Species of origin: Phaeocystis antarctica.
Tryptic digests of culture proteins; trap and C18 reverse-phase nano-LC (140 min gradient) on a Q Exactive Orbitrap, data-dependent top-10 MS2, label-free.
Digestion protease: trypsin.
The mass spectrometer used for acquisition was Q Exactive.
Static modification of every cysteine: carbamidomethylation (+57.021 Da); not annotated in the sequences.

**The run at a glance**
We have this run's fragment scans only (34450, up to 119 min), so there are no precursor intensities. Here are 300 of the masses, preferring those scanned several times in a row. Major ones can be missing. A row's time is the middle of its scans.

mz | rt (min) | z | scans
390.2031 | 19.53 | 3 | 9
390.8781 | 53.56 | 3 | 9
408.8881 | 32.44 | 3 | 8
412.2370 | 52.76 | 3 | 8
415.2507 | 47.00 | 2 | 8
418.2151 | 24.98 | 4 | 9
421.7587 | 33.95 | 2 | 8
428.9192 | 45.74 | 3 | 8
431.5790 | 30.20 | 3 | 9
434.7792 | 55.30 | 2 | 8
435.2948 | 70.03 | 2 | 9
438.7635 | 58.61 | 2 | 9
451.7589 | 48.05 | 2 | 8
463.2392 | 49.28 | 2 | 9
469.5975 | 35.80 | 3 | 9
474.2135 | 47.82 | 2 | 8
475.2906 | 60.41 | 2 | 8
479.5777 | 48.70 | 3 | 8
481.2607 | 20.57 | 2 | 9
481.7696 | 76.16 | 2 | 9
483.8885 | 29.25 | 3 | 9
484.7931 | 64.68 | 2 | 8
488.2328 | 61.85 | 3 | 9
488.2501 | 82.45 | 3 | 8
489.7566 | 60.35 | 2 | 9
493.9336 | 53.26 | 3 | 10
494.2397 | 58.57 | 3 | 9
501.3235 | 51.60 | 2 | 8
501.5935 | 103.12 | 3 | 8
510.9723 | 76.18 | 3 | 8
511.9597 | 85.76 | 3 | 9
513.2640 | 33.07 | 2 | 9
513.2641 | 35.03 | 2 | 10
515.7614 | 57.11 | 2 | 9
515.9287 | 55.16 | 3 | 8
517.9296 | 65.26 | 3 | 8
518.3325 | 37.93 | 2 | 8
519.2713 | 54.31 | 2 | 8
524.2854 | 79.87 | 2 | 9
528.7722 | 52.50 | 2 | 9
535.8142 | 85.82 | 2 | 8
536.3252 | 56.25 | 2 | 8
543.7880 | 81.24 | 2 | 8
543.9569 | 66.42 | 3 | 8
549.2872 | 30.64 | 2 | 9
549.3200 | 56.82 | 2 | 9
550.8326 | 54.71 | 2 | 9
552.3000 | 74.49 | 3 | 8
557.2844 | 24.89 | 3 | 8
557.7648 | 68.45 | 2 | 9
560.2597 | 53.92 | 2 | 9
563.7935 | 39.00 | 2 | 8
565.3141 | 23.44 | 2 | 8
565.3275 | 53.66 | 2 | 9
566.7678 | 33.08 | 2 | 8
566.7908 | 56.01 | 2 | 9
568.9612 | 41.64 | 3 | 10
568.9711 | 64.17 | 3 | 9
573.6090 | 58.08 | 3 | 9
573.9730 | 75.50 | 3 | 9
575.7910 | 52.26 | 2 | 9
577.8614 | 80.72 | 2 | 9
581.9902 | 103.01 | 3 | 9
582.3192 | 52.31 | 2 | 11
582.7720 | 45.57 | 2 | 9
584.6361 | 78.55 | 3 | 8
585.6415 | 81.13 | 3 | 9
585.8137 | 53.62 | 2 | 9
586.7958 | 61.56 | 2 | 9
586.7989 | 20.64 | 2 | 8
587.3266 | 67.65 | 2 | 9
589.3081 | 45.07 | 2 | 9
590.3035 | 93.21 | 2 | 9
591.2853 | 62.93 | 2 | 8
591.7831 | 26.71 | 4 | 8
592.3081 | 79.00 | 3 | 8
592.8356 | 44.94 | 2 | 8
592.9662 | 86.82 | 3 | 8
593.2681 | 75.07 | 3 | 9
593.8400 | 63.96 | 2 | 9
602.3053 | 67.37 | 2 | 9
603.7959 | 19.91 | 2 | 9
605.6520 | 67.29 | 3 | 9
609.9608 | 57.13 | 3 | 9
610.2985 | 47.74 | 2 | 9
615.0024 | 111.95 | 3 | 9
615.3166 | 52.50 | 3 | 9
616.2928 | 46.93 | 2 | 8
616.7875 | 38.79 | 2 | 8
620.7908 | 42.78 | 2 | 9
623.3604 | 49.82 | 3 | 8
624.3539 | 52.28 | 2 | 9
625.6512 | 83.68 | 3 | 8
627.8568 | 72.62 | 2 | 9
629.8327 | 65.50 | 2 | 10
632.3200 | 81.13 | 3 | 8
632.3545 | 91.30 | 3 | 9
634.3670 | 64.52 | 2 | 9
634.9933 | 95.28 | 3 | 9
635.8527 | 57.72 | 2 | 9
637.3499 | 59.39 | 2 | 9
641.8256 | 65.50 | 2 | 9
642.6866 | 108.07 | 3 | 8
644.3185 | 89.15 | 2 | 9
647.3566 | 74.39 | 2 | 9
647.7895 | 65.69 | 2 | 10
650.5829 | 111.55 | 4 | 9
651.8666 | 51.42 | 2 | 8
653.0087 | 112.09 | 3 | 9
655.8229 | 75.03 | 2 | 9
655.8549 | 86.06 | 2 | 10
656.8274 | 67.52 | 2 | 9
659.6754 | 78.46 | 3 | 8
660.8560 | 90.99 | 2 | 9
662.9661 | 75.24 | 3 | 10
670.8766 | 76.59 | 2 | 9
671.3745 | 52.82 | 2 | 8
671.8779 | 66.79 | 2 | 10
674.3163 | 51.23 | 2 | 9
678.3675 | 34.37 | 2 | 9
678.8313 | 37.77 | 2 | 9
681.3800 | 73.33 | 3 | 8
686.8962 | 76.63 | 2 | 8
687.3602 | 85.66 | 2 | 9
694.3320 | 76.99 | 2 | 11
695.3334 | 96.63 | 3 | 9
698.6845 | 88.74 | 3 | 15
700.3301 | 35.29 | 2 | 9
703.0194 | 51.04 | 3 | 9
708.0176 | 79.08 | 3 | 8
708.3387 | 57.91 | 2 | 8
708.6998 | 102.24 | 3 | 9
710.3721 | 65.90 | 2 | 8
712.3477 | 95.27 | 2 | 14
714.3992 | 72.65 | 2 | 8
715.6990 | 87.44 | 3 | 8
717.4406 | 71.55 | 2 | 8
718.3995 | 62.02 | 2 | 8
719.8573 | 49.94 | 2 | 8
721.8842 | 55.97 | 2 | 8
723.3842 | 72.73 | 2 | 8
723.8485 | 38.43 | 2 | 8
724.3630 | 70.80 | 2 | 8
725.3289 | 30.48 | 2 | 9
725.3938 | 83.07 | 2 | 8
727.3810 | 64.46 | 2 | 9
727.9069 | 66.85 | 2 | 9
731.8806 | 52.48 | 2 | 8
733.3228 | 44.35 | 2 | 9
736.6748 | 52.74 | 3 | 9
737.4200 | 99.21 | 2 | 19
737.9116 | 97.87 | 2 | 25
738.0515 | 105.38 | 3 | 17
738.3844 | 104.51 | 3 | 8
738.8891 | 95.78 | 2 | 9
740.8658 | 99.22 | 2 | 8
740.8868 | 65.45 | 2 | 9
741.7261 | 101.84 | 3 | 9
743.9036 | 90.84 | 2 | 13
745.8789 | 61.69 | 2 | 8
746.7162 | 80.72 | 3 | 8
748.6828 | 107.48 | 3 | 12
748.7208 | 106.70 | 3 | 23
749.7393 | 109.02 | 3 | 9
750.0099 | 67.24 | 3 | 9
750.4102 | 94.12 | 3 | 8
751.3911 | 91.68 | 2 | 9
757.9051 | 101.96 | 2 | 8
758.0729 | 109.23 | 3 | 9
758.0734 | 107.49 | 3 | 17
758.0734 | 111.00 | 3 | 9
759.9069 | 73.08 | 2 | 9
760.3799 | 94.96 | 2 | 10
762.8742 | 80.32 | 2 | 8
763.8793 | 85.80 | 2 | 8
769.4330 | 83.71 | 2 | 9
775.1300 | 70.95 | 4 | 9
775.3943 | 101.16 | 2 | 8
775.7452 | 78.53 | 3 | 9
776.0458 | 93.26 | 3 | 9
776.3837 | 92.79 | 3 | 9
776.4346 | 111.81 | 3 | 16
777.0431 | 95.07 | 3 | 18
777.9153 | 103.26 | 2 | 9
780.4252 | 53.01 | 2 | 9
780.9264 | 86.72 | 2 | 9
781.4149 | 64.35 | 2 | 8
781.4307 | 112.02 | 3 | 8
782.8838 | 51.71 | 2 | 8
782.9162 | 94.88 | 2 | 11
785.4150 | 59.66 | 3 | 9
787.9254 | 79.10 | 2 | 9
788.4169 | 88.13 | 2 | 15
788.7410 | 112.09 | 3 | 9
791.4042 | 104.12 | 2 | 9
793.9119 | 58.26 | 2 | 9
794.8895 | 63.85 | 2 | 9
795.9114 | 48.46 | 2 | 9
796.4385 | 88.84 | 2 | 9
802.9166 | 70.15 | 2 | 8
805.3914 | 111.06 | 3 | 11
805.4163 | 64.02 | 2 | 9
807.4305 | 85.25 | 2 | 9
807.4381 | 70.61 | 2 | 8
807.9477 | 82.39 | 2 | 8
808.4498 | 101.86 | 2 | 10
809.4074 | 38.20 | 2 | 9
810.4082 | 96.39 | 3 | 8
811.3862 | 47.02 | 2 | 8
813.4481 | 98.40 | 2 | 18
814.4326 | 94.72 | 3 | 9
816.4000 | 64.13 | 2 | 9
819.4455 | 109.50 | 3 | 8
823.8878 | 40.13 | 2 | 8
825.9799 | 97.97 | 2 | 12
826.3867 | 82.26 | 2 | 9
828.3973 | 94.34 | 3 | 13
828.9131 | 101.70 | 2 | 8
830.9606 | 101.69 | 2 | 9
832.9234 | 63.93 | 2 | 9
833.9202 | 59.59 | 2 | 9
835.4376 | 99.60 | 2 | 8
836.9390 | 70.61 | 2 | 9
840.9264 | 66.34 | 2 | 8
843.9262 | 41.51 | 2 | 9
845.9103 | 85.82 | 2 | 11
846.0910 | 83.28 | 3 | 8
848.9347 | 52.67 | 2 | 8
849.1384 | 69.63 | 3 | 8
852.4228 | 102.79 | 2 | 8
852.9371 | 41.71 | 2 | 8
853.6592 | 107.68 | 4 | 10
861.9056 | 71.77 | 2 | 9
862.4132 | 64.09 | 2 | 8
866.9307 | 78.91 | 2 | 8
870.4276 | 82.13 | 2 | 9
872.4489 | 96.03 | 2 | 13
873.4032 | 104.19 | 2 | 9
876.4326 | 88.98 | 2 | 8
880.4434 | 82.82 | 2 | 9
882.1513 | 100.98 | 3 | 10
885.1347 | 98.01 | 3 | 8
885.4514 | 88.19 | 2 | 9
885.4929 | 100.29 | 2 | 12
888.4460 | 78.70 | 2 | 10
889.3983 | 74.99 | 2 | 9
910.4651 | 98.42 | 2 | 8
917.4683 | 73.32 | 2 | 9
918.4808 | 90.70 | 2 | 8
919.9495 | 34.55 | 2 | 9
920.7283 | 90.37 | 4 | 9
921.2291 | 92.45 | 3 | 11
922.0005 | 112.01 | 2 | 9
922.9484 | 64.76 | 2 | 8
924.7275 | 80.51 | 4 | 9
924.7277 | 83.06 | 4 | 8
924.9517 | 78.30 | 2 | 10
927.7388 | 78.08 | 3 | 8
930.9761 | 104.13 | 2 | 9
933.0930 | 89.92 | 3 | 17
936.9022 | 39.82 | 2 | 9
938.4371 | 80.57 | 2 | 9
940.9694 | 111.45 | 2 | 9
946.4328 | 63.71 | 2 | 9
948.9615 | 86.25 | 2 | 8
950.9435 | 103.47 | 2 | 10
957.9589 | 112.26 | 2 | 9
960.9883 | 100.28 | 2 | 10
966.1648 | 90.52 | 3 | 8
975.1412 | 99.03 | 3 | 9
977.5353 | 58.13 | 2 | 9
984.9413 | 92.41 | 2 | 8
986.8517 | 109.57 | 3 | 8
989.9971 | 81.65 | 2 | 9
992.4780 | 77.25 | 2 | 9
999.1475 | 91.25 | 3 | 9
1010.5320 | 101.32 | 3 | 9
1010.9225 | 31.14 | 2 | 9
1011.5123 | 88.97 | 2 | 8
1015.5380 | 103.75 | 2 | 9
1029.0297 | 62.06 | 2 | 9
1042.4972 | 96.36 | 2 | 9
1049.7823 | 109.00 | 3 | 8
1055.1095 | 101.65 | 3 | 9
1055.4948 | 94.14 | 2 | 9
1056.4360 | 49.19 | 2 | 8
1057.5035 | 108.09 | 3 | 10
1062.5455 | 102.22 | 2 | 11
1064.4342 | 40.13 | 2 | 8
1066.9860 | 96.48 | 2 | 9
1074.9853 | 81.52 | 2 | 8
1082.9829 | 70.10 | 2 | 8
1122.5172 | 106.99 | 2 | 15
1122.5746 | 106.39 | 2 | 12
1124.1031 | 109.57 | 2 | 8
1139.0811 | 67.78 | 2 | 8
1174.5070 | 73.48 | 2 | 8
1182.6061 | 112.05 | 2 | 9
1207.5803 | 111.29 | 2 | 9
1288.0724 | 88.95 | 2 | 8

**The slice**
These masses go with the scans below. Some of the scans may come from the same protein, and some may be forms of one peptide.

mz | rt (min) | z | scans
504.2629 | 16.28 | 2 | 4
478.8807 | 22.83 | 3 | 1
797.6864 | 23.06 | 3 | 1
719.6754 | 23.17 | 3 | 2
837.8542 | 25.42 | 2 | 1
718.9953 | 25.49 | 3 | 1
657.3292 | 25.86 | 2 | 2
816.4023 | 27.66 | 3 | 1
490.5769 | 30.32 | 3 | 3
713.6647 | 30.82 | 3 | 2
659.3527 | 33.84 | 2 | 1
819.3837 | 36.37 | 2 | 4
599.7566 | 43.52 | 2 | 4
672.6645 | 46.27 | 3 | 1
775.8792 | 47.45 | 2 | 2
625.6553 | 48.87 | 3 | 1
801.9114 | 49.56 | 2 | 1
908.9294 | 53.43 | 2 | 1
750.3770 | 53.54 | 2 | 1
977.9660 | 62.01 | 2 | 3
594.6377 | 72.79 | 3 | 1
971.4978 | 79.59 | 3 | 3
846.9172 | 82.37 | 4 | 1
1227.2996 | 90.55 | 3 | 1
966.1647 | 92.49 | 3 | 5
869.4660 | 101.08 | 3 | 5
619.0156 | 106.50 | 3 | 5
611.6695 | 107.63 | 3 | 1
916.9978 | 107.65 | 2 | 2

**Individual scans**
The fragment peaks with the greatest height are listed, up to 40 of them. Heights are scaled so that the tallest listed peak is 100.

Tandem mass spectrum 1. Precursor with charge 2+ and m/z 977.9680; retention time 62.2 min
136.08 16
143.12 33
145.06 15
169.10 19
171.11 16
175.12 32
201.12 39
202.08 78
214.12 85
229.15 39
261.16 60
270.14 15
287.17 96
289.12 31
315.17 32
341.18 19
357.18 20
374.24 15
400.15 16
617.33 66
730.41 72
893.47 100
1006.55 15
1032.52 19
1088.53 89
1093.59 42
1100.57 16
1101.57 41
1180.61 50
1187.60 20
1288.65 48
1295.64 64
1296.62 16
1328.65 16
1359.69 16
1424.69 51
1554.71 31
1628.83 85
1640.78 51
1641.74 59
Leading candidate: SGGISEEDSSIYLNEINK
ID confidence: very high
Source protein: Fructose-bisphosphate aldolase (PANT1444_LOCUS15377, A0A7S0EZV7)
Peaks accounted for:
m/z 261.16: y2
m/z 374.24: y3
m/z 617.33: y5
m/z 730.41: y6
m/z 893.47: y7
m/z 1006.55: y8
m/z 1093.59: y9
m/z 1180.61: y10
m/z 1295.64: y11
m/z 1424.69: y12
m/z 1640.78: y14
m/z 145.06: b2
m/z 202.08: b3
m/z 315.17: b4
m/z 287.17: a4
m/z 143.12: internal GI-CO
m/z 171.11: internal GI
m/z 201.12: internal IS
m/z 357.18: internal LNE
m/z 136.08: Imm-Y

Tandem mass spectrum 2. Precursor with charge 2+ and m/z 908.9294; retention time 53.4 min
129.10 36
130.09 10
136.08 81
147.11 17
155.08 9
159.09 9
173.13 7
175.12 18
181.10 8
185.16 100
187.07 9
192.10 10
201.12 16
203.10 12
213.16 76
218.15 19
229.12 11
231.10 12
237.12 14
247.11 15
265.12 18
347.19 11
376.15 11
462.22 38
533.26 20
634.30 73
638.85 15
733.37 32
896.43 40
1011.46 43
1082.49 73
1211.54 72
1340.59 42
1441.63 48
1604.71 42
Leading candidate: LVYTEEADYVTADEAK
ID confidence: very high
Source protein: Sulphate adenylyltransferase catalytic domain-containing protein (PANT1444_LOCUS11597, A0A7S0EPR6)
Peaks accounted for:
m/z 147.11: y1
m/z 218.15: y2
m/z 347.19: y3
m/z 462.22: y4
m/z 533.26: y5
m/z 634.30: y6
m/z 733.37: y7
m/z 896.43: y8
m/z 1011.46: y9
m/z 1082.49: y10
m/z 1211.54: y11
m/z 1340.59: y12
m/z 1441.63: y13
m/z 1604.71: y14
m/z 213.16: b2
m/z 129.10: y1-H2O
m/z 130.09: y1-NH3
m/z 201.12: y2-NH3
m/z 185.16: a2
m/z 187.07: internal AD
m/z 203.10: internal TE-CO
m/z 231.10: internal TE
m/z 237.12: internal YT-CO
m/z 247.11: internal YT-H2O
m/z 265.12: internal YT
m/z 136.08: Imm-Y

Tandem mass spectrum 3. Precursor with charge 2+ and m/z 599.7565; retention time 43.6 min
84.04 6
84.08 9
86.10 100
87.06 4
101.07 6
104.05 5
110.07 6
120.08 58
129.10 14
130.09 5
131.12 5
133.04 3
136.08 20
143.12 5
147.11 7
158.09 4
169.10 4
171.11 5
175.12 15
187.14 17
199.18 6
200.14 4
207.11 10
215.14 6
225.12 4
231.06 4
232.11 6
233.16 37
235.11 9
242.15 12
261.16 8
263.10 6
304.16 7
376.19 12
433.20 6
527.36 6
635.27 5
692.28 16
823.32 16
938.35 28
Leading candidate: LFDMGSDEER
ID confidence: very high
Source protein: Obg-like ATPase 1 (PANT1444_LOCUS9628, A0A7S0HH91)
Peaks accounted for:
m/z 175.12: y1
m/z 304.16: y2
m/z 433.20: y3
m/z 635.27: y5
m/z 692.28: y6
m/z 823.32: y7
m/z 938.35: y8
m/z 261.16: b2
m/z 376.19: b3
m/z 158.09: y1-NH3
m/z 233.16: a2
m/z 235.11: internal FD-CO
m/z 263.10: internal FD
m/z 84.04: Imm-E-H2O
m/z 86.10: Imm-L/I
m/z 104.05: Imm-M
m/z 120.08: Imm-F

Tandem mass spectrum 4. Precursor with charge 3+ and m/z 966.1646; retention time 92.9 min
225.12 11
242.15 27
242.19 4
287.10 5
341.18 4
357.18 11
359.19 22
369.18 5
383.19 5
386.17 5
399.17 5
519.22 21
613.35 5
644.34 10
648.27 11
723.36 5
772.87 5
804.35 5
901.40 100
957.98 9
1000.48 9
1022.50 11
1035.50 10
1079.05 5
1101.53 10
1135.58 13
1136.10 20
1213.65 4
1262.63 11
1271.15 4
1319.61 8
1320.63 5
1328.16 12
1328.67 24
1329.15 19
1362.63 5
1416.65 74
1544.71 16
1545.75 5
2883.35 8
Leading candidate: LQDNGVLLEGSLLKPSMTVPGVECPDK
ID confidence: very high
Source protein: Fructose-bisphosphate aldolase (PANT1444_LOCUS15377, A0A7S0EZV7)
Peaks accounted for:
m/z 359.19: y3
m/z 519.22: y4
m/z 648.27: y5
m/z 804.35: y7
m/z 901.40: y8
m/z 1000.48: y9
m/z 1101.53: y10
m/z 1319.61: y12
m/z 1416.65: y13
m/z 772.87: y14++
m/z 957.98: y18++
m/z 1022.50: y19++
m/z 1079.05: y20++
m/z 1135.58: y21++
m/z 1213.65: y23++
m/z 1328.16: y25++
m/z 242.15: b2
m/z 357.18: b3
m/z 341.18: y3-H2O
m/z 225.12: b2-NH3
m/z 723.36: b7-NH3
m/z 242.19: internal LK
m/z 287.10: internal DNG
m/z 383.19: internal PGVE
m/z 386.17: internal DNGV
m/z 1328.67: y25++ iso1

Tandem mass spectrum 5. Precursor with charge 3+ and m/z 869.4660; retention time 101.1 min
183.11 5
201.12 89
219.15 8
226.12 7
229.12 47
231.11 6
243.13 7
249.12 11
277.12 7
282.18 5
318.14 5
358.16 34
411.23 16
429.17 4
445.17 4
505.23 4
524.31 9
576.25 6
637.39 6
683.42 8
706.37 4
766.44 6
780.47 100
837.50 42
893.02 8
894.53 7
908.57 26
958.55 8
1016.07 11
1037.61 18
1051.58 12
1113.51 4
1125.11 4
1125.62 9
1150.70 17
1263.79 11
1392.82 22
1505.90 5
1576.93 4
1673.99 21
Leading candidate: DIEFADNQPAIELLEKPPQGILR
ID confidence: very high
Source protein: Uncharacterized protein (PANT1444_LOCUS9514, A0A7S0EJT5)
Peaks accounted for:
m/z 683.42: y6
m/z 780.47: y7
m/z 908.57: y8
m/z 1037.61: y9
m/z 1150.70: y10
m/z 1263.79: y11
m/z 1392.82: y12
m/z 1505.90: y13
m/z 1673.99: y15
m/z 837.50: y15++
m/z 958.55: y17++
m/z 1016.07: y18++
m/z 1051.58: y19++
m/z 1125.11: y20++
m/z 229.12: b2
m/z 358.16: b3
m/z 505.23: b4
m/z 893.02: y16-NH3++
m/z 201.12: a2
m/z 226.12: internal QP
m/z 243.13: internal IE
m/z 249.12: internal EF-CO
m/z 277.12: internal EF
m/z 282.18: internal PAI
m/z 411.23: internal PAIE
m/z 429.17: internal ADNQ
m/z 524.31: internal PAIEL
m/z 637.39: internal PAIELL
m/z 1125.62: y20++ iso1

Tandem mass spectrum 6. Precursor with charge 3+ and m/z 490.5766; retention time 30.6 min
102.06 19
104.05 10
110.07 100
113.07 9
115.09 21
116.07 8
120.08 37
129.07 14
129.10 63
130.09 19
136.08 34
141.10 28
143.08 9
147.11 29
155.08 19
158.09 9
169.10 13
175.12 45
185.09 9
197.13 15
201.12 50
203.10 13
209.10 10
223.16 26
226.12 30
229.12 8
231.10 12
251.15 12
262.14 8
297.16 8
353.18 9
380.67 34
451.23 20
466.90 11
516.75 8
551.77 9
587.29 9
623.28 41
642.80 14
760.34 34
Leading candidate: APQAAGTIHGDFER
ID confidence: very high
Source protein: Obg-like ATPase 1 (PANT1444_LOCUS9628, A0A7S0HH91)
Peaks accounted for:
m/z 175.12: y1
m/z 451.23: y3
m/z 226.12: y3++
m/z 623.28: y5
m/z 760.34: y6
m/z 380.67: y6++
m/z 551.77: y10++
m/z 587.29: y11++
m/z 466.90: y13+++
m/z 169.10: b2
m/z 297.16: b3
m/z 158.09: y1-NH3
m/z 642.80: y12-NH3++
m/z 141.10: a2
m/z 115.09: internal AA-CO
m/z 129.07: internal AG
m/z 143.08: internal AA
m/z 223.16: internal IH-CO
m/z 251.15: internal IH
m/z 102.06: Imm-E
m/z 110.07: Imm-H
m/z 120.08: Imm-F

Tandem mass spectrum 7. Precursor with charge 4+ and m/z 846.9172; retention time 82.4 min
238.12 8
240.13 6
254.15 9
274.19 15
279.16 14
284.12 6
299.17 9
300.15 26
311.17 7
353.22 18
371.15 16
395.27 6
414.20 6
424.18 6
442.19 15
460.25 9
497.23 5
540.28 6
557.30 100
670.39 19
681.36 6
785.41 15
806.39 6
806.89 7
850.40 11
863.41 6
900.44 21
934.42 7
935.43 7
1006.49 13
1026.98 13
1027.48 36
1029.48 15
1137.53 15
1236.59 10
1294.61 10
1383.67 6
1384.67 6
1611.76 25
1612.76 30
Leading candidate: ALDAPNVGEEAVVLVHPTCGPTQEDDIPGEVR
ID confidence: high
Source protein: Sulphate adenylyltransferase catalytic domain-containing protein (PANT1444_LOCUS11597, A0A7S0EPR6)
Peaks accounted for:
m/z 274.19: y2
m/z 460.25: y4
m/z 557.30: y5
m/z 279.16: y5++
m/z 670.39: y6
m/z 785.41: y7
m/z 900.44: y8
m/z 1029.48: y9
m/z 300.15: b3
m/z 540.28: y5-NH3
m/z 1006.49: b20-H2O++
m/z 284.12: internal DAP
m/z 311.17: internal PNV
Likely co-fragmented peptide: VIISAPSADAPMFVMGVNHTSYTK, charge 3, m/z 846.09; its peaks: y7 850.40, y10 1137.53, y12 1383.67, y14 1611.76

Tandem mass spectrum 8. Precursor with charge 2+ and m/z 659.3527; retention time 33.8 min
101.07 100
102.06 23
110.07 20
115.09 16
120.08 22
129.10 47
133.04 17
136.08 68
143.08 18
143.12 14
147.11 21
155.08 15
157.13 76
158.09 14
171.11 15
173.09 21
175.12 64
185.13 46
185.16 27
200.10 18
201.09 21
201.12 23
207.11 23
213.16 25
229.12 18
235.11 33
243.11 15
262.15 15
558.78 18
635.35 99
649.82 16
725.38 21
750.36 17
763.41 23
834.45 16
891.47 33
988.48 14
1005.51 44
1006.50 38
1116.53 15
Leading candidate: ALQNGAQPYLSR
ID confidence: very high
Source protein: Clathrin/coatomer adaptor adaptin-like N-terminal domain-containing protein (PANT1444_LOCUS17217, A0A7S0HW20)
Peaks accounted for:
m/z 175.12: y1
m/z 262.15: y2
m/z 635.35: y5
m/z 763.41: y6
m/z 834.45: y7
m/z 891.47: y8
m/z 1005.51: y9
m/z 185.13: b2
m/z 158.09: y1-NH3
m/z 988.48: y9-NH3
m/z 558.78: y10-NH3++
m/z 157.13: a2
m/z 200.10: internal AQ
m/z 201.12: internal LS
m/z 243.11: internal QN
m/z 101.07: Imm-Q
m/z 136.08: Imm-Y

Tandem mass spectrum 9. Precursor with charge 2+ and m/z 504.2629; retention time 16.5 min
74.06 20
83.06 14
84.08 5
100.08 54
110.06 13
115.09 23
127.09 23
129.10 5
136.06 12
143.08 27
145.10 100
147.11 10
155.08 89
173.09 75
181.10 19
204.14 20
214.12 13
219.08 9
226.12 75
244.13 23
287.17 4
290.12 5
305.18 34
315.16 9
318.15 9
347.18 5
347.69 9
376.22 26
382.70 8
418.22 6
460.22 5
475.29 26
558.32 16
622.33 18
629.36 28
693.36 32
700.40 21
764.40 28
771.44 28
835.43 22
Leading candidate: ATAAAM[+15.9949]VATGK
ID confidence: very high
Source protein: Fructose-bisphosphate aldolase (PANT1444_LOCUS15377, A0A7S0EZV7)
Peaks accounted for:
m/z 147.11: y1
m/z 204.14: y2
m/z 305.18: y3
m/z 376.22: y4
m/z 475.29: y5
m/z 622.33: y6
m/z 693.36: y7
m/z 347.18: y7++
m/z 764.40: y8
m/z 382.70: y8++
m/z 835.43: y9
m/z 418.22: y9++
m/z 173.09: b2
m/z 244.13: b3
m/z 315.16: b4
m/z 129.10: y1-H2O
m/z 287.17: y3-H2O
m/z 558.32: y6-CH4SO
m/z 629.36: y7-CH4SO
m/z 700.40: y8-CH4SO
m/z 771.44: y9-CH4SO
m/z 155.08: b2-H2O
m/z 226.12: b3-H2O
m/z 145.10: a2
m/z 115.09: internal AA-CO
m/z 143.08: internal AA
m/z 214.12: internal AAA
m/z 219.08: internal AM[+15.9949]
m/z 290.12: internal AAM[+15.9949]
m/z 318.15: internal AM[+15.9949]V
m/z 74.06: Imm-T
m/z 84.08: Imm-K-NH3

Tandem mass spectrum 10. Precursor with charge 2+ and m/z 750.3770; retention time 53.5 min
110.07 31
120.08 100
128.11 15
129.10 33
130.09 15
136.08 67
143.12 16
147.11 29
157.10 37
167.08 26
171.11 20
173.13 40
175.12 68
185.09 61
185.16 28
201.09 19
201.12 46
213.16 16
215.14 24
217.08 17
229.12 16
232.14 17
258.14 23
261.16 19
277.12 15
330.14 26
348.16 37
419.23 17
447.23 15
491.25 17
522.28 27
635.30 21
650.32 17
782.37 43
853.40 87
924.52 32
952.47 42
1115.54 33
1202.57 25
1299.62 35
Leading candidate: VTPSYVAFTETER
ID confidence: high
Source protein: Heat shock protein 70 (PANT1444_LOCUS8549, A0A7S0EH56)
Peaks accounted for:
m/z 175.12: y1
m/z 635.30: y5
m/z 782.37: y6
m/z 853.40: y7
m/z 952.47: y8
m/z 1115.54: y9
m/z 1202.57: y10
m/z 1299.62: y11
m/z 650.32: y11++
m/z 201.12: b2
m/z 173.13: a2
m/z 143.12: internal VA-CO
m/z 157.10: internal PS-CO
m/z 167.08: internal PS-H2O
m/z 171.11: internal VA
m/z 185.09: internal PS
m/z 330.14: internal PSY-H2O
m/z 348.16: internal PSY
m/z 419.23: internal VAFT
m/z 447.23: internal PSYV
m/z 120.08: Imm-F
m/z 136.08: Imm-Y

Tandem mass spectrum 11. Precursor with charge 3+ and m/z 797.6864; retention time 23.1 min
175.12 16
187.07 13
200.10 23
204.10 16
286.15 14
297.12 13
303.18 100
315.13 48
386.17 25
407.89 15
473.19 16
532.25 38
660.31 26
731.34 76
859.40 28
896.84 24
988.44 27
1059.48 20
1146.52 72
Leading candidate: DAQASSVGDTNAQSAEQAQNDQR
ID confidence: very high
Source protein: Uncharacterized protein (PANT1444_LOCUS20159, A0A7S0NF97)
Peaks accounted for:
m/z 175.12: y1
m/z 303.18: y2
m/z 532.25: y4
m/z 660.31: y5
m/z 731.34: y6
m/z 859.40: y7
m/z 988.44: y8
m/z 1059.48: y9
m/z 1146.52: y10
m/z 187.07: b2
m/z 315.13: b3
m/z 386.17: b4
m/z 473.19: b5
m/z 286.15: y2-NH3
m/z 297.12: b3-H2O
m/z 200.10: internal AQ

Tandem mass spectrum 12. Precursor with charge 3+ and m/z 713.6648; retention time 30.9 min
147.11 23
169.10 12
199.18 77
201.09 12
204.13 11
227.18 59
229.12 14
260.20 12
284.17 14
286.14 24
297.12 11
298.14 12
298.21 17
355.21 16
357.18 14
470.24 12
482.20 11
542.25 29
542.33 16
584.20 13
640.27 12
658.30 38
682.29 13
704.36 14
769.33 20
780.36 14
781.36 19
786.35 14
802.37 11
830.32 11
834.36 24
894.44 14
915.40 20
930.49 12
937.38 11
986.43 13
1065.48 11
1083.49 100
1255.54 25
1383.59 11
Leading candidate: ILAEGGAGSGAGDPAEQGMDAHK
ID confidence: very high
Source protein: Uncharacterized protein (PANT1444_LOCUS9514, A0A7S0EJT5)
Peaks accounted for:
m/z 147.11: y1
m/z 284.17: y2
m/z 355.21: y3
m/z 470.24: y4
m/z 658.30: y6
m/z 786.35: y7
m/z 915.40: y8
m/z 986.43: y9
m/z 1083.49: y10
m/z 542.25: y10++
m/z 1255.54: y12
m/z 1383.59: y14
m/z 227.18: b2
m/z 298.21: b3
m/z 769.33: y7-NH3
m/z 1065.48: y10-H2O
m/z 199.18: a2
m/z 169.10: internal PA
m/z 201.09: internal AE
m/z 298.14: internal PAE

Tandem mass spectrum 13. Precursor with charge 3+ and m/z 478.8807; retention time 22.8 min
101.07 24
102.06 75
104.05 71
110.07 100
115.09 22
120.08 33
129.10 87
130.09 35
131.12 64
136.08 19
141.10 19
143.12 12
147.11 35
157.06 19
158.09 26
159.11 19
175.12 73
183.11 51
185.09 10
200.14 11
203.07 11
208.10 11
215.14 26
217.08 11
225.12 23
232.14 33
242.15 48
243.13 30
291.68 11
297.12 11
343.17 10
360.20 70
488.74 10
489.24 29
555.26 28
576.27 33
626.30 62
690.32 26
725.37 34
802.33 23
Leading candidate: LEANGMENSEANR
ID confidence: very high
Source protein: Fructose-bisphosphate aldolase (PANT1444_LOCUS15377, A0A7S0EZV7)
Peaks accounted for:
m/z 175.12: y1
m/z 360.20: y3
m/z 489.24: y4
m/z 576.27: y5
m/z 690.32: y6
m/z 243.13: b2
m/z 158.09: y1-NH3
m/z 343.17: y3-NH3
m/z 802.33: y7-NH3
m/z 225.12: b2-H2O
m/z 215.14: a2
m/z 102.06: Imm-E
m/z 104.05: Imm-M

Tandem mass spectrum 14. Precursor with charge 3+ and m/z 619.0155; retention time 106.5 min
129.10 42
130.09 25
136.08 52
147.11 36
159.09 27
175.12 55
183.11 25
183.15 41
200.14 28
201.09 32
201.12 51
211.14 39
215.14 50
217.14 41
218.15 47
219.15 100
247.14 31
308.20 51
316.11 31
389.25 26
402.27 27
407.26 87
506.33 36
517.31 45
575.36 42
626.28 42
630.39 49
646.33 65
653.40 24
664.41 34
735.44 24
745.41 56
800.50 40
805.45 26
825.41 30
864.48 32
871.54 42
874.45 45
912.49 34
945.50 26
Leading candidate: ELPIGENDLAGLLQTIR at M+3
ID confidence: high
Source protein: UDP-glucose:glycoprotein glucosyltransferase (PANT1444_LOCUS22138, A0A7S0NGR9)
Peaks accounted for:
m/z 175.12: y1
m/z 389.25: y3
m/z 517.31: y4
m/z 630.39: y5
m/z 800.50: y7
m/z 871.54: y8
m/z 805.45: y15++
m/z 215.14: a2
m/z 626.28: internal PIGEND

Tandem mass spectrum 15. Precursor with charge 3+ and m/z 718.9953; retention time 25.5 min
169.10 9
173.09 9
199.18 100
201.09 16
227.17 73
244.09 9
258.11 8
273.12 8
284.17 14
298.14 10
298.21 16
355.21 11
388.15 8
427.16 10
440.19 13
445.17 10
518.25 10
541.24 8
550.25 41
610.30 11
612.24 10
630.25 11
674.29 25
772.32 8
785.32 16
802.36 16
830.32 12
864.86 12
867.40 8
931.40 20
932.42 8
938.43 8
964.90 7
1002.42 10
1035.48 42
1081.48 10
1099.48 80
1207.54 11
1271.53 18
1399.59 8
Relative to scan 12, this peptide measures about 15.99 Da heavier. Shared peaks include scan 12's b2, b3, y2 and y3. Shifted by that mass: scan 12's y6 to 674.29, y7 to 802.36, y8 to 931.40, y9 to 1002.42, y10 to 1099.48.
Leading candidate: ILAEGGAGSGAGDPAEQGM[+15.9949]DAHK
ID confidence: very high
Source protein: Uncharacterized protein (PANT1444_LOCUS9514, A0A7S0EJT5)
Peaks accounted for:
m/z 284.17: y2
m/z 355.21: y3
m/z 674.29: y6
m/z 802.36: y7
m/z 931.40: y8
m/z 1002.42: y9
m/z 1099.48: y10
m/z 550.25: y10++
m/z 1271.53: y12
m/z 1399.59: y14
m/z 772.32: y16++
m/z 864.86: y19++
m/z 964.90: y21++
m/z 227.17: b2
m/z 298.21: b3
m/z 610.30: y6-CH4SO
m/z 785.32: y7-NH3
m/z 867.40: y8-CH4SO
m/z 938.43: y9-CH4SO
m/z 1035.48: y10-CH4SO
m/z 1081.48: y10-H2O
m/z 518.25: y10-CH4SO++
m/z 541.24: y10-H2O++
m/z 199.18: a2
m/z 169.10: internal PA
m/z 173.09: internal AE-CO
m/z 201.09: internal AE
m/z 244.09: internal EGG
m/z 258.11: internal EQ
m/z 273.12: internal GAGS
m/z 298.14: internal PAE

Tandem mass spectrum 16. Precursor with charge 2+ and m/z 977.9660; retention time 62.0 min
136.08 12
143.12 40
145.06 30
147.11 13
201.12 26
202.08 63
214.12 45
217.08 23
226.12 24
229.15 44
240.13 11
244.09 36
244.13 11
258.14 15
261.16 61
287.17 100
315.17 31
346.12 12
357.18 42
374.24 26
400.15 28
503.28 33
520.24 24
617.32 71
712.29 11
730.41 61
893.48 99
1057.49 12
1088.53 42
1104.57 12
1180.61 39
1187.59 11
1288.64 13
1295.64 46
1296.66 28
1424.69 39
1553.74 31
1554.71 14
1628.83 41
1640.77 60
The same precursor as scan 1 and at about the same time. Shared peaks include scan 1's y3, y5, y6, y7, y10, y11, y12 and y14.
Leading candidate: SGGISEEDSSIYLNEINK
ID confidence: very high
Source protein: Fructose-bisphosphate aldolase (PANT1444_LOCUS15377, A0A7S0EZV7)
Peaks accounted for:
m/z 147.11: y1
m/z 261.16: y2
m/z 374.24: y3
m/z 503.28: y4
m/z 617.32: y5
m/z 730.41: y6
m/z 893.48: y7
m/z 1180.61: y10
m/z 1295.64: y11
m/z 1424.69: y12
m/z 1553.74: y13
m/z 1640.77: y14
m/z 145.06: b2
m/z 202.08: b3
m/z 315.17: b4
m/z 244.13: y2-NH3
m/z 287.17: a4
m/z 201.12: internal IS
m/z 217.08: internal SE
m/z 240.13: internal GIS-H2O
m/z 244.09: internal NE
m/z 258.14: internal GIS
m/z 346.12: internal SEE
m/z 357.18: internal LNE
m/z 520.24: internal YLNE
m/z 136.08: Imm-Y

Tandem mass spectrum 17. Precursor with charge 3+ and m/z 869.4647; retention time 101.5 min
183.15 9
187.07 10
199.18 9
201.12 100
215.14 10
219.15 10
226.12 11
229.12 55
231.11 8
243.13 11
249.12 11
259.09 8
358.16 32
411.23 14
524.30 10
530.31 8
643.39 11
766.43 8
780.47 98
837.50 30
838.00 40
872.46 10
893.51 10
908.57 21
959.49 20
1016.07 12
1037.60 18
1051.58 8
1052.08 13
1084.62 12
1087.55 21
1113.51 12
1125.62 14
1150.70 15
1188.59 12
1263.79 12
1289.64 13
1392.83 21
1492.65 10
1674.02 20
The same precursor as scan 5 and at about the same time. Recurring here: scan 5's y9, y10, y11, y12, y15, y15++, y18++ and y19++.
Leading candidate: DIEFADNQPAIELLEKPPQGILR
ID confidence: very high
Source protein: Uncharacterized protein (PANT1444_LOCUS9514, A0A7S0EJT5)
Peaks accounted for:
m/z 780.47: y7
m/z 908.57: y8
m/z 1037.60: y9
m/z 1150.70: y10
m/z 1263.79: y11
m/z 1392.83: y12
m/z 1674.02: y15
m/z 837.50: y15++
m/z 1016.07: y18++
m/z 1051.58: y19++
m/z 229.12: b2
m/z 358.16: b3
m/z 201.12: a2
m/z 187.07: internal AD
m/z 215.14: internal IE-CO
m/z 226.12: internal QP
m/z 243.13: internal IE
m/z 411.23: internal PAIE
m/z 838.00: y15++ iso1
m/z 1052.08: y19++ iso1

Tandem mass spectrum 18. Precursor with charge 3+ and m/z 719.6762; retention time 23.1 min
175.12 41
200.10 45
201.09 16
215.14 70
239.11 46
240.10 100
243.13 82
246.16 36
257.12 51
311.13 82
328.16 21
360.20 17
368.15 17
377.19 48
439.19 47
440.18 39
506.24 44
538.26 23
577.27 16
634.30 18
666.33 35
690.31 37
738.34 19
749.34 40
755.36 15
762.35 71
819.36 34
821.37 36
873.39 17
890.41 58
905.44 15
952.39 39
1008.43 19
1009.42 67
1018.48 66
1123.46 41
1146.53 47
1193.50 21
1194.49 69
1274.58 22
Leading candidate: QQAEVQAQQQQQQQEMAR
ID confidence: very high
Source protein: GYF domain-containing protein (PANT1444_LOCUS14090, A0A7S0EWD5)
Peaks accounted for:
m/z 175.12: y1
m/z 246.16: y2
m/z 377.19: y3
m/z 506.24: y4
m/z 634.30: y5
m/z 762.35: y6
m/z 890.41: y7
m/z 1018.48: y8
m/z 1146.53: y9
m/z 1274.58: y10
m/z 257.12: b2
m/z 328.16: b3
m/z 755.36: b7
m/z 873.39: y7-NH3
m/z 239.11: b2-H2O
m/z 240.10: b2-NH3
m/z 311.13: b3-NH3
m/z 439.19: b4-H2O
m/z 440.18: b4-NH3
m/z 538.26: b5-H2O
m/z 666.33: b6-H2O
m/z 738.34: b7-NH3
m/z 200.10: internal QA
m/z 201.09: internal AE

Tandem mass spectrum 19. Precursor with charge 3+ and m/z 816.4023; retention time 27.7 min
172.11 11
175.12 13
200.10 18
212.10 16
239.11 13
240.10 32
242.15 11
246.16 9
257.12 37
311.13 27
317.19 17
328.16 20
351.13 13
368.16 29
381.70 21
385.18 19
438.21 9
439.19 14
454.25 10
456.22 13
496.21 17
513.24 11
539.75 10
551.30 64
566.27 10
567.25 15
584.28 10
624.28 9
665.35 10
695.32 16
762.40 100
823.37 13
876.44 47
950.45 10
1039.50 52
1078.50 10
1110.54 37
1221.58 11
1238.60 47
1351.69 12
Leading candidate: QAQQQQQQQIQAYNPNPHAAR
ID confidence: very high
Source protein: Uncharacterized protein (PANT1444_LOCUS18882, A0A7S0NDN5)
Peaks accounted for:
m/z 175.12: y1
m/z 246.16: y2
m/z 317.19: y3
m/z 454.25: y4
m/z 551.30: y5
m/z 665.35: y6
m/z 762.40: y7
m/z 381.70: y7++
m/z 876.44: y8
m/z 1039.50: y9
m/z 1110.54: y10
m/z 1238.60: y11
m/z 1351.69: y12
m/z 200.10: b2
m/z 328.16: b3
m/z 456.22: b4
m/z 584.28: b5
m/z 1221.58: y11-NH3
m/z 311.13: b3-NH3
m/z 438.21: b4-H2O
m/z 439.19: b4-NH3
m/z 566.27: b5-H2O
m/z 567.25: b5-NH3
m/z 823.37: b7-NH3
m/z 950.45: b8-H2O
m/z 1078.50: b9-H2O
m/z 172.11: a2
m/z 212.10: internal NP
m/z 242.15: internal QI
m/z 257.12: internal QQ
m/z 385.18: internal QQQ
m/z 513.24: internal QQQQ

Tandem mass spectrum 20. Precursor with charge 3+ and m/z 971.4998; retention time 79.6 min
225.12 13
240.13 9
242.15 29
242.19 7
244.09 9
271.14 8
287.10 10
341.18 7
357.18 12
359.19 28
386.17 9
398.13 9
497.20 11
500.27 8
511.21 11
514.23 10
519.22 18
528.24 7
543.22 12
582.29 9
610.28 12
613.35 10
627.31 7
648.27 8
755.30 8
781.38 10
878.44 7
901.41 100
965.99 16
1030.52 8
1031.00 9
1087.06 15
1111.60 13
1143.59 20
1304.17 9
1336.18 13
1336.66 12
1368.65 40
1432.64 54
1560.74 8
Relative to scan 4, this peptide measures about 16.01 Da heavier. The peaks in common include that scan's b2, b3, y3, y4, y5 and y8. Moved by the same mass, divided by the ion's charge: that scan's y13 to 1432.64, y18++ to 965.99, y20++ to 1087.06, y21++ to 1143.59, y25++ to 1336.18.
Leading candidate: LQDNGVLLEGSLLKPSM[+15.9949]TVPGVECPDK
ID confidence: very high
Source protein: Fructose-bisphosphate aldolase (PANT1444_LOCUS15377, A0A7S0EZV7)
Peaks accounted for:
m/z 359.19: y3
m/z 519.22: y4
m/z 648.27: y5
m/z 901.41: y8
m/z 1432.64: y13
m/z 1560.74: y14
m/z 965.99: y18++
m/z 1087.06: y20++
m/z 1143.59: y21++
m/z 1336.18: y25++
m/z 242.15: b2
m/z 357.18: b3
m/z 528.24: b5
m/z 627.31: b6
m/z 341.18: y3-H2O
m/z 1368.65: y13-CH4SO
m/z 1111.60: y21-CH4SO++
m/z 1304.17: y25-CH4SO++
m/z 225.12: b2-NH3
m/z 511.21: b5-NH3
m/z 610.28: b6-NH3
m/z 242.19: internal LK
m/z 244.09: internal QD
m/z 271.14: internal NGV
m/z 287.10: internal DNG
m/z 386.17: internal DNGV
m/z 543.22: internal PGVEC

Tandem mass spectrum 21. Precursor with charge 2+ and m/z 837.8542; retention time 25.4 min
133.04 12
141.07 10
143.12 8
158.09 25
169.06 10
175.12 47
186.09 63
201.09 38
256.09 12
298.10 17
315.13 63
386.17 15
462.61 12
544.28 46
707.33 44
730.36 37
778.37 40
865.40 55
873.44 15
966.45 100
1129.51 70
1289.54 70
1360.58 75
Leading candidate: NAEACYTSAGSSSVDR
ID confidence: very high
Source protein: Uncharacterized protein (PANT1444_LOCUS10818, A0A7S0EMN8)
Peaks accounted for:
m/z 175.12: y1
m/z 707.33: y7
m/z 778.37: y8
m/z 865.40: y9
m/z 966.45: y10
m/z 1129.51: y11
m/z 1289.54: y12
m/z 1360.58: y13
m/z 186.09: b2
m/z 315.13: b3
m/z 386.17: b4
m/z 169.06: b2-NH3
m/z 298.10: b3-NH3
m/z 158.09: a2
m/z 201.09: internal AE
m/z 133.04: Imm-C(cam)

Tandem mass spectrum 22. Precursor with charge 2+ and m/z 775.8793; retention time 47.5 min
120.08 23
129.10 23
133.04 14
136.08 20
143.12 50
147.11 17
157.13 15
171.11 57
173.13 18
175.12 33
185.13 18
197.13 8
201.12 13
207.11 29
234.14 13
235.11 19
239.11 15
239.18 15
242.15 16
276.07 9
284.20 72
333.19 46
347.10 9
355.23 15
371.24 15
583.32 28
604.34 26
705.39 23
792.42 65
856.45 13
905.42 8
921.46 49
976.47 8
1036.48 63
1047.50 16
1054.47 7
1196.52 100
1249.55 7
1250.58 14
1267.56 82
Leading candidate: GLLACDESTGTIGTR
ID confidence: very high
Source protein: Fructose-bisphosphate aldolase (PANT1444_LOCUS15377, A0A7S0EZV7)
Peaks accounted for:
m/z 175.12: y1
m/z 333.19: y3
m/z 604.34: y6
m/z 705.39: y7
m/z 792.42: y8
m/z 921.46: y9
m/z 1036.48: y10
m/z 1196.52: y11
m/z 1267.56: y12
m/z 171.11: b2
m/z 284.20: b3
m/z 355.23: b4
m/z 1249.55: y12-H2O
m/z 143.12: a2
m/z 157.13: internal LA-CO
m/z 185.13: internal LA
m/z 276.07: internal CD
m/z 347.10: internal ACD
m/z 133.04: Imm-C(cam)

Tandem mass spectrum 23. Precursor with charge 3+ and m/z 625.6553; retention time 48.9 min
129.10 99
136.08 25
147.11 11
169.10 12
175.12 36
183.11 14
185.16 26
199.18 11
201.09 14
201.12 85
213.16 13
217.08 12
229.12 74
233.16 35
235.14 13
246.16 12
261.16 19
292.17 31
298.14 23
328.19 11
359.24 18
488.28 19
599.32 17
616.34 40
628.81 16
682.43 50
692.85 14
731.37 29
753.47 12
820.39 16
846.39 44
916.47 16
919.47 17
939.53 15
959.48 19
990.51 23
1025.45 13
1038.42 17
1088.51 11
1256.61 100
Leading candidate: VEVYKPAEIDDQELAR
ID confidence: very high
Source protein: Uncharacterized protein (PANT1444_LOCUS9514, A0A7S0EJT5)
Peaks accounted for:
m/z 175.12: y1
m/z 246.16: y2
m/z 359.24: y3
m/z 488.28: y4
m/z 616.34: y5
m/z 731.37: y6
m/z 846.39: y7
m/z 959.48: y8
m/z 1088.51: y9
m/z 1256.61: y11
m/z 628.81: y11++
m/z 692.85: y12++
m/z 229.12: b2
m/z 328.19: b3
m/z 916.47: b8
m/z 599.32: y5-NH3
m/z 201.12: a2
m/z 169.10: internal PA
m/z 201.09: internal AE
m/z 292.17: internal YK
m/z 298.14: internal PAE
m/z 136.08: Imm-Y

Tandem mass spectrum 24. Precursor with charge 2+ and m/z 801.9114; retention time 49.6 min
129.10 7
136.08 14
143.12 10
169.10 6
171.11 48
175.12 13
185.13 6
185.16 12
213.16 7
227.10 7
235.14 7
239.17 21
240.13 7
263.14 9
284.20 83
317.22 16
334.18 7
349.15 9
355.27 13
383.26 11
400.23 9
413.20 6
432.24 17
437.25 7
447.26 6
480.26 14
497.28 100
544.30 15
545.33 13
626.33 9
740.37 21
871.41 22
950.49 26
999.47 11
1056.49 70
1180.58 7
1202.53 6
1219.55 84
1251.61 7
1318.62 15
Leading candidate: no confident match
Seems to contain ions of: VALVYGQMNEPPGAR, charge 2, m/z 801.40; its peaks: b2 171.11, y1 175.12, b3 284.20, b4 383.26, y4 400.23, y5 497.28, y6 626.33, y7 740.37, y8 871.41, y9 999.47, y10 1056.49, y11 1219.55, y12 1318.62

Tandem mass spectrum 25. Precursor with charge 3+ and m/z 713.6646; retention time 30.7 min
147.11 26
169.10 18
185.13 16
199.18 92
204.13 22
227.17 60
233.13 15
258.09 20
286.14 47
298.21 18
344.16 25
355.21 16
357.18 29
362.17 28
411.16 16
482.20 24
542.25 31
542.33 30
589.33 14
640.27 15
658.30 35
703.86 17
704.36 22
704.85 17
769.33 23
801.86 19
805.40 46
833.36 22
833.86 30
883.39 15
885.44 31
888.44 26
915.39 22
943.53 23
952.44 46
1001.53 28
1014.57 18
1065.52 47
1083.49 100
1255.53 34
Same precursor as scan 12 and at about the same time. Recurring here: scan 12's b3, y1, y3, y6, y8, y10, y10++ and y12.
Leading candidate: ILAEGGAGSGAGDPAEQGMDAHK
ID confidence: high
Source protein: Uncharacterized protein (PANT1444_LOCUS9514, A0A7S0EJT5)
Peaks accounted for:
m/z 147.11: y1
m/z 355.21: y3
m/z 658.30: y6
m/z 915.39: y8
m/z 1083.49: y10
m/z 542.25: y10++
m/z 1255.53: y12
m/z 227.17: b2
m/z 298.21: b3
m/z 769.33: y7-NH3
m/z 199.18: a2

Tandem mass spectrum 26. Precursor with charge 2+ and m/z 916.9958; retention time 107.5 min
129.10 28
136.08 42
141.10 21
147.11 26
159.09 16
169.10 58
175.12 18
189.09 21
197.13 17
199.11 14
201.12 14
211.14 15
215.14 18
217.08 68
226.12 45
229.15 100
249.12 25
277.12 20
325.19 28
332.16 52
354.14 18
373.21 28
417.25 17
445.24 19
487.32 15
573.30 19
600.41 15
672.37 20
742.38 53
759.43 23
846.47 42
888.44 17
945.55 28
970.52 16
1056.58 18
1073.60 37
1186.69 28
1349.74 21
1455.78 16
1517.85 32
Leading candidate: SEVPAYLQVMDIAGLVK
ID confidence: very high
Source protein: Obg-like ATPase 1 (PANT1444_LOCUS9628, A0A7S0HH91)
Peaks accounted for:
m/z 147.11: y1
m/z 487.32: y5
m/z 600.41: y6
m/z 846.47: y8
m/z 945.55: y9
m/z 1073.60: y10
m/z 1186.69: y11
m/z 1349.74: y12
m/z 1517.85: y14
m/z 759.43: y14++
m/z 217.08: b2
m/z 888.44: b8
m/z 129.10: y1-H2O
m/z 229.15: y2-NH3
m/z 1056.58: y10-NH3
m/z 742.38: b7-H2O
m/z 189.09: a2
m/z 141.10: internal PA-CO
m/z 169.10: internal PA
m/z 197.13: internal VP
m/z 332.16: internal PAY
m/z 445.24: internal PAYL
m/z 573.30: internal PAYLQ
m/z 672.37: internal PAYLQV
m/z 136.08: Imm-Y

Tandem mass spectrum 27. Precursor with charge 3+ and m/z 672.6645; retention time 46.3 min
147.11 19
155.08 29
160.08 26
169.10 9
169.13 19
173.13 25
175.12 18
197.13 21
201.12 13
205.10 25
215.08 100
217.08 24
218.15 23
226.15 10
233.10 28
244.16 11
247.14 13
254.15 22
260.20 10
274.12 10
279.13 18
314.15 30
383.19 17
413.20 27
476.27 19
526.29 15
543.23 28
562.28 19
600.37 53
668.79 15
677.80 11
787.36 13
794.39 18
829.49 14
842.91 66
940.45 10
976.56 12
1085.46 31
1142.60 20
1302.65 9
Leading candidate: MTVPGVECPDKSDPATIAK
ID confidence: high
Source protein: Fructose-bisphosphate aldolase (PANT1444_LOCUS15377, A0A7S0EZV7)
Peaks accounted for:
m/z 147.11: y1
m/z 218.15: y2
m/z 600.37: y6
m/z 1142.60: y11
m/z 1302.65: y12
m/z 794.39: y15++
m/z 842.91: y16++
m/z 562.28: y16+++
m/z 233.10: b2
m/z 201.12: y2-NH3
m/z 215.08: b2-H2O
m/z 314.15: b3-H2O
m/z 205.10: a2
m/z 155.08: internal PG
m/z 169.10: internal PA
m/z 169.13: internal VP-CO
m/z 197.13: internal VP
m/z 254.15: internal VPG
m/z 383.19: internal PGVE

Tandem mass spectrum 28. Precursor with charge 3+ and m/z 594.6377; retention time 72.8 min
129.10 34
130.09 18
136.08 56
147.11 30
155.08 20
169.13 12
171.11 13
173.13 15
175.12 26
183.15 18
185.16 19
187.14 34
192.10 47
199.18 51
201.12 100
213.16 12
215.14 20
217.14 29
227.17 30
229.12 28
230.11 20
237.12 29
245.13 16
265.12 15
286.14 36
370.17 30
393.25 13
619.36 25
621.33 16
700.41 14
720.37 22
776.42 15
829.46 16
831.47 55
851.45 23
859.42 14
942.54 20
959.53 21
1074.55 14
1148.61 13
Leading candidate: YTPGSQPSIEESLFVK
ID confidence: high
Source protein: Fructose-bisphosphate aldolase (PANT1444_LOCUS15377, A0A7S0EZV7)
Peaks accounted for:
m/z 147.11: y1
m/z 393.25: y3
m/z 851.45: y7
m/z 1148.61: y10
m/z 265.12: b2
m/z 129.10: y1-H2O
m/z 130.09: y1-NH3
m/z 237.12: a2
m/z 136.08: Imm-Y

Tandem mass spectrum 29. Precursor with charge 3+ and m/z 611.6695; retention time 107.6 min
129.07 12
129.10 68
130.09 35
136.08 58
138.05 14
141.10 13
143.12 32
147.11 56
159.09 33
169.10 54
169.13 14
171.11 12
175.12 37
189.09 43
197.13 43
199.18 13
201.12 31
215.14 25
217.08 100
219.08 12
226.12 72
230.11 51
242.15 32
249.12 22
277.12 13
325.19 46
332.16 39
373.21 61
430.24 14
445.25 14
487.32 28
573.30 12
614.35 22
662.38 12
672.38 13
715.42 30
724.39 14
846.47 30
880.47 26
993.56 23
Same neutral mass as scan 26, at another charge and at about the same time. Shared peaks include scan 26's b2, y1, y5 and y8.
Leading candidate: SEVPAYLQVMDIAGLVK
ID confidence: high
Source protein: Obg-like ATPase 1 (PANT1444_LOCUS9628, A0A7S0HH91)
Peaks accounted for:
m/z 147.11: y1
m/z 487.32: y5
m/z 846.47: y8
m/z 217.08: b2
m/z 129.10: y1-H2O
m/z 130.09: y1-NH3
m/z 189.09: a2
m/z 242.15: internal IAG
m/z 332.16: internal PAY
m/z 445.25: internal PAYL
m/z 573.30: internal PAYLQ
m/z 672.38: internal PAYLQV
m/z 136.08: Imm-Y

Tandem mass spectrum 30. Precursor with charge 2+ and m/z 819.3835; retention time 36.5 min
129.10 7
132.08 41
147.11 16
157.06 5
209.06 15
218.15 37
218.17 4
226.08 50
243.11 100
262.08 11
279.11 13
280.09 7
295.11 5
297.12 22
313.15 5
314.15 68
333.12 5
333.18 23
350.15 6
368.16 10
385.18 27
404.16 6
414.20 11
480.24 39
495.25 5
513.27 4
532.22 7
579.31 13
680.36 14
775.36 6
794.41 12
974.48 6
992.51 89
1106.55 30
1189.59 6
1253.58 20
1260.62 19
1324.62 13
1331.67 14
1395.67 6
Leading candidate: no peptide assigned

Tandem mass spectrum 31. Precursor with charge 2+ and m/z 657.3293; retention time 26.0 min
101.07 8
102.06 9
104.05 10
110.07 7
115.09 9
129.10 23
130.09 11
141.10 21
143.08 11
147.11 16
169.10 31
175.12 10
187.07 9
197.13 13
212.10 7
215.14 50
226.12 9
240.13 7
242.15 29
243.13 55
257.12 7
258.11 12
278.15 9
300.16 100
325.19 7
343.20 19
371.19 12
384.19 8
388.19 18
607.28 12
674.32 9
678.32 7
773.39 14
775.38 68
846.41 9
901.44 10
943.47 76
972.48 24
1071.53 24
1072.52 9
Leading candidate: IEGAPAPASQMNK
ID confidence: very high
Source protein: Obg-like ATPase 1 (PANT1444_LOCUS9628, A0A7S0HH91)
Peaks accounted for:
m/z 147.11: y1
m/z 607.28: y5
m/z 678.32: y6
m/z 775.38: y7
m/z 388.19: y7++
m/z 846.41: y8
m/z 943.47: y9
m/z 1071.53: y11
m/z 243.13: b2
m/z 300.16: b3
m/z 371.19: b4
m/z 129.10: y1-H2O
m/z 130.09: y1-NH3
m/z 215.14: a2
m/z 343.20: a4
m/z 141.10: internal AP-CO
m/z 169.10: internal AP
m/z 187.07: internal EG
m/z 226.12: internal GAP
m/z 240.13: internal APA
m/z 258.11: internal EGA
m/z 384.19: internal PASQ
m/z 101.07: Imm-Q
m/z 102.06: Imm-E
m/z 104.05: Imm-M

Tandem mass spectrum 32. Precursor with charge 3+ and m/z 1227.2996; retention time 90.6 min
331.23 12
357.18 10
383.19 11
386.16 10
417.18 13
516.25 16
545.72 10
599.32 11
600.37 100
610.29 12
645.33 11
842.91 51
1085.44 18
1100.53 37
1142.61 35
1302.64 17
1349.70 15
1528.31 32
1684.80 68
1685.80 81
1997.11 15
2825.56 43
Compared with scan 4, the neutral mass is about 783.40 Da heavier. The peaks in common include that scan's b3. Shifted by that mass, divided by the ion's charge: scan 4's y3 to 1142.61 (y11 here), y4 to 1302.64 (y12 here), y8 to 1684.80 (y16 here), y18++ to 1349.70 (y26++ here).
Leading candidate: LQDNGVLLEGSLLKPSMTVPGVECPDKSDPATIAK
ID confidence: low
Source protein: Fructose-bisphosphate aldolase (PANT1444_LOCUS15377, A0A7S0EZV7), if the peptide is right
Peaks accounted for:
m/z 331.23: y3
m/z 600.37: y6
m/z 1142.61: y11
m/z 1302.64: y12
m/z 1684.80: y16
m/z 842.91: y16++
m/z 1100.53: y21++
m/z 1349.70: y26++
m/z 357.18: b3
m/z 610.29: b6-NH3
m/z 383.19: internal PGVE
m/z 417.18: internal PSMT
m/z 516.25: internal PSMTV
m/z 1685.80: y16 iso1

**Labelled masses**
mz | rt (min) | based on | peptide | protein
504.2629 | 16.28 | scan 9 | ATAAAM[+15.9949]VATGK | Fructose-bisphosphate aldolase (A0A7S0EZV7)
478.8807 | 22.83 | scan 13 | LEANGMENSEANR | Fructose-bisphosphate aldolase (A0A7S0EZV7)
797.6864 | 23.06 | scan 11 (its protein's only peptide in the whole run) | DAQASSVGDTNAQSAEQAQNDQR | Uncharacterized protein (A0A7S0NF97) (rests on one peptide)
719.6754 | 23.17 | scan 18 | QQAEVQAQQQQQQQEMAR | GYF domain-containing protein (A0A7S0EWD5)
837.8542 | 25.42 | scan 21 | NAEACYTSAGSSSVDR | Uncharacterized protein (A0A7S0EMN8)
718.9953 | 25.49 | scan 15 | ILAEGGAGSGAGDPAEQGM[+15.9949]DAHK | Uncharacterized protein (A0A7S0EJT5)
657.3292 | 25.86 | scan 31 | IEGAPAPASQMNK | Obg-like ATPase 1 (A0A7S0HH91)
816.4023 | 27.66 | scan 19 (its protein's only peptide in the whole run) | QAQQQQQQQIQAYNPNPHAAR | Uncharacterized protein (A0A7S0NDN5) (rests on one peptide)
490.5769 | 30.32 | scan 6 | APQAAGTIHGDFER | Obg-like ATPase 1 (A0A7S0HH91)
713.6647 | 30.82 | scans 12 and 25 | ILAEGGAGSGAGDPAEQGMDAHK | Uncharacterized protein (A0A7S0EJT5)
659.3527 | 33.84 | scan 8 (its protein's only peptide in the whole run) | ALQNGAQPYLSR | Clathrin/coatomer adaptor adaptin-like N-terminal domain-containing protein (A0A7S0HW20) (rests on one peptide)
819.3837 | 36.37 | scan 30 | no label | -
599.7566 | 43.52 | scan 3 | LFDMGSDEER | Obg-like ATPase 1 (A0A7S0HH91)
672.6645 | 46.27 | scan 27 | MTVPGVECPDKSDPATIAK | Fructose-bisphosphate aldolase (A0A7S0EZV7)
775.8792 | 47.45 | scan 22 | GLLACDESTGTIGTR | Fructose-bisphosphate aldolase (A0A7S0EZV7)
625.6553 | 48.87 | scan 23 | VEVYKPAEIDDQELAR | Uncharacterized protein (A0A7S0EJT5)
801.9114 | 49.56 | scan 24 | no label | -
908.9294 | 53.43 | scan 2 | LVYTEEADYVTADEAK | Sulphate adenylyltransferase catalytic domain-containing protein (A0A7S0EPR6)
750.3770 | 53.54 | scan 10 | VTPSYVAFTETER | Heat shock protein 70 (A0A7S0EH56)
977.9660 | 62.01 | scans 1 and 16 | SGGISEEDSSIYLNEINK | Fructose-bisphosphate aldolase (A0A7S0EZV7)
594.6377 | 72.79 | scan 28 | YTPGSQPSIEESLFVK | Fructose-bisphosphate aldolase (A0A7S0EZV7)
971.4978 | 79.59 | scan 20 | LQDNGVLLEGSLLKPSM[+15.9949]TVPGVECPDK | Fructose-bisphosphate aldolase (A0A7S0EZV7)
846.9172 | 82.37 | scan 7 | ALDAPNVGEEAVVLVHPTCGPTQEDDIPGEVR | Sulphate adenylyltransferase catalytic domain-containing protein (A0A7S0EPR6)
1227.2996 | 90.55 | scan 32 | LQDNGVLLEGSLLKPSMTVPGVECPDKSDPATIAK (uncertain) | Fructose-bisphosphate aldolase (A0A7S0EZV7), if the peptide is right
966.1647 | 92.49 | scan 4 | LQDNGVLLEGSLLKPSMTVPGVECPDK | Fructose-bisphosphate aldolase (A0A7S0EZV7)
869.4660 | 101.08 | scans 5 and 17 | DIEFADNQPAIELLEKPPQGILR | Uncharacterized protein (A0A7S0EJT5)
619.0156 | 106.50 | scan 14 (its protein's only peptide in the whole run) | ELPIGENDLAGLLQTIR at M+3 | UDP-glucose:glycoprotein glucosyltransferase (A0A7S0NGR9) (rests on one peptide)
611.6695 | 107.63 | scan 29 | SEVPAYLQVMDIAGLVK | Obg-like ATPase 1 (A0A7S0HH91)
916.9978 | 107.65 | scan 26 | SEVPAYLQVMDIAGLVK | Obg-like ATPase 1 (A0A7S0HH91)

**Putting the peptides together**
- Scans 1, 4, 9, 13, 16, 20, 22, 27 and 28: 7 peptides of Fructose-bisphosphate aldolase (PANT1444_LOCUS15377, A0A7S0EZV7). These scans cover residues 20-58, 221-255, 276-293 and 347-362 of its 366 residues. Scan 32 may belong here too.
- Scans 2 and 7: 2 peptides of Sulphate adenylyltransferase catalytic domain-containing protein (PANT1444_LOCUS11597, A0A7S0EPR6). These scans cover residues 8-39 and 136-151 of its 193 residues.
- Scans 3, 6, 26, 29 and 31: 4 peptides of Obg-like ATPase 1 (PANT1444_LOCUS9628, A0A7S0HH91). These scans cover residues 81-97, 274-283, 292-304 and 337-350 of its 406 residues.
- Scans 5, 12, 15, 17, 23 and 25: 3 peptides of Uncharacterized protein (PANT1444_LOCUS9514, A0A7S0EJT5). These scans cover residues 38-60, 514-536 and 1159-1174 of its 1312 residues.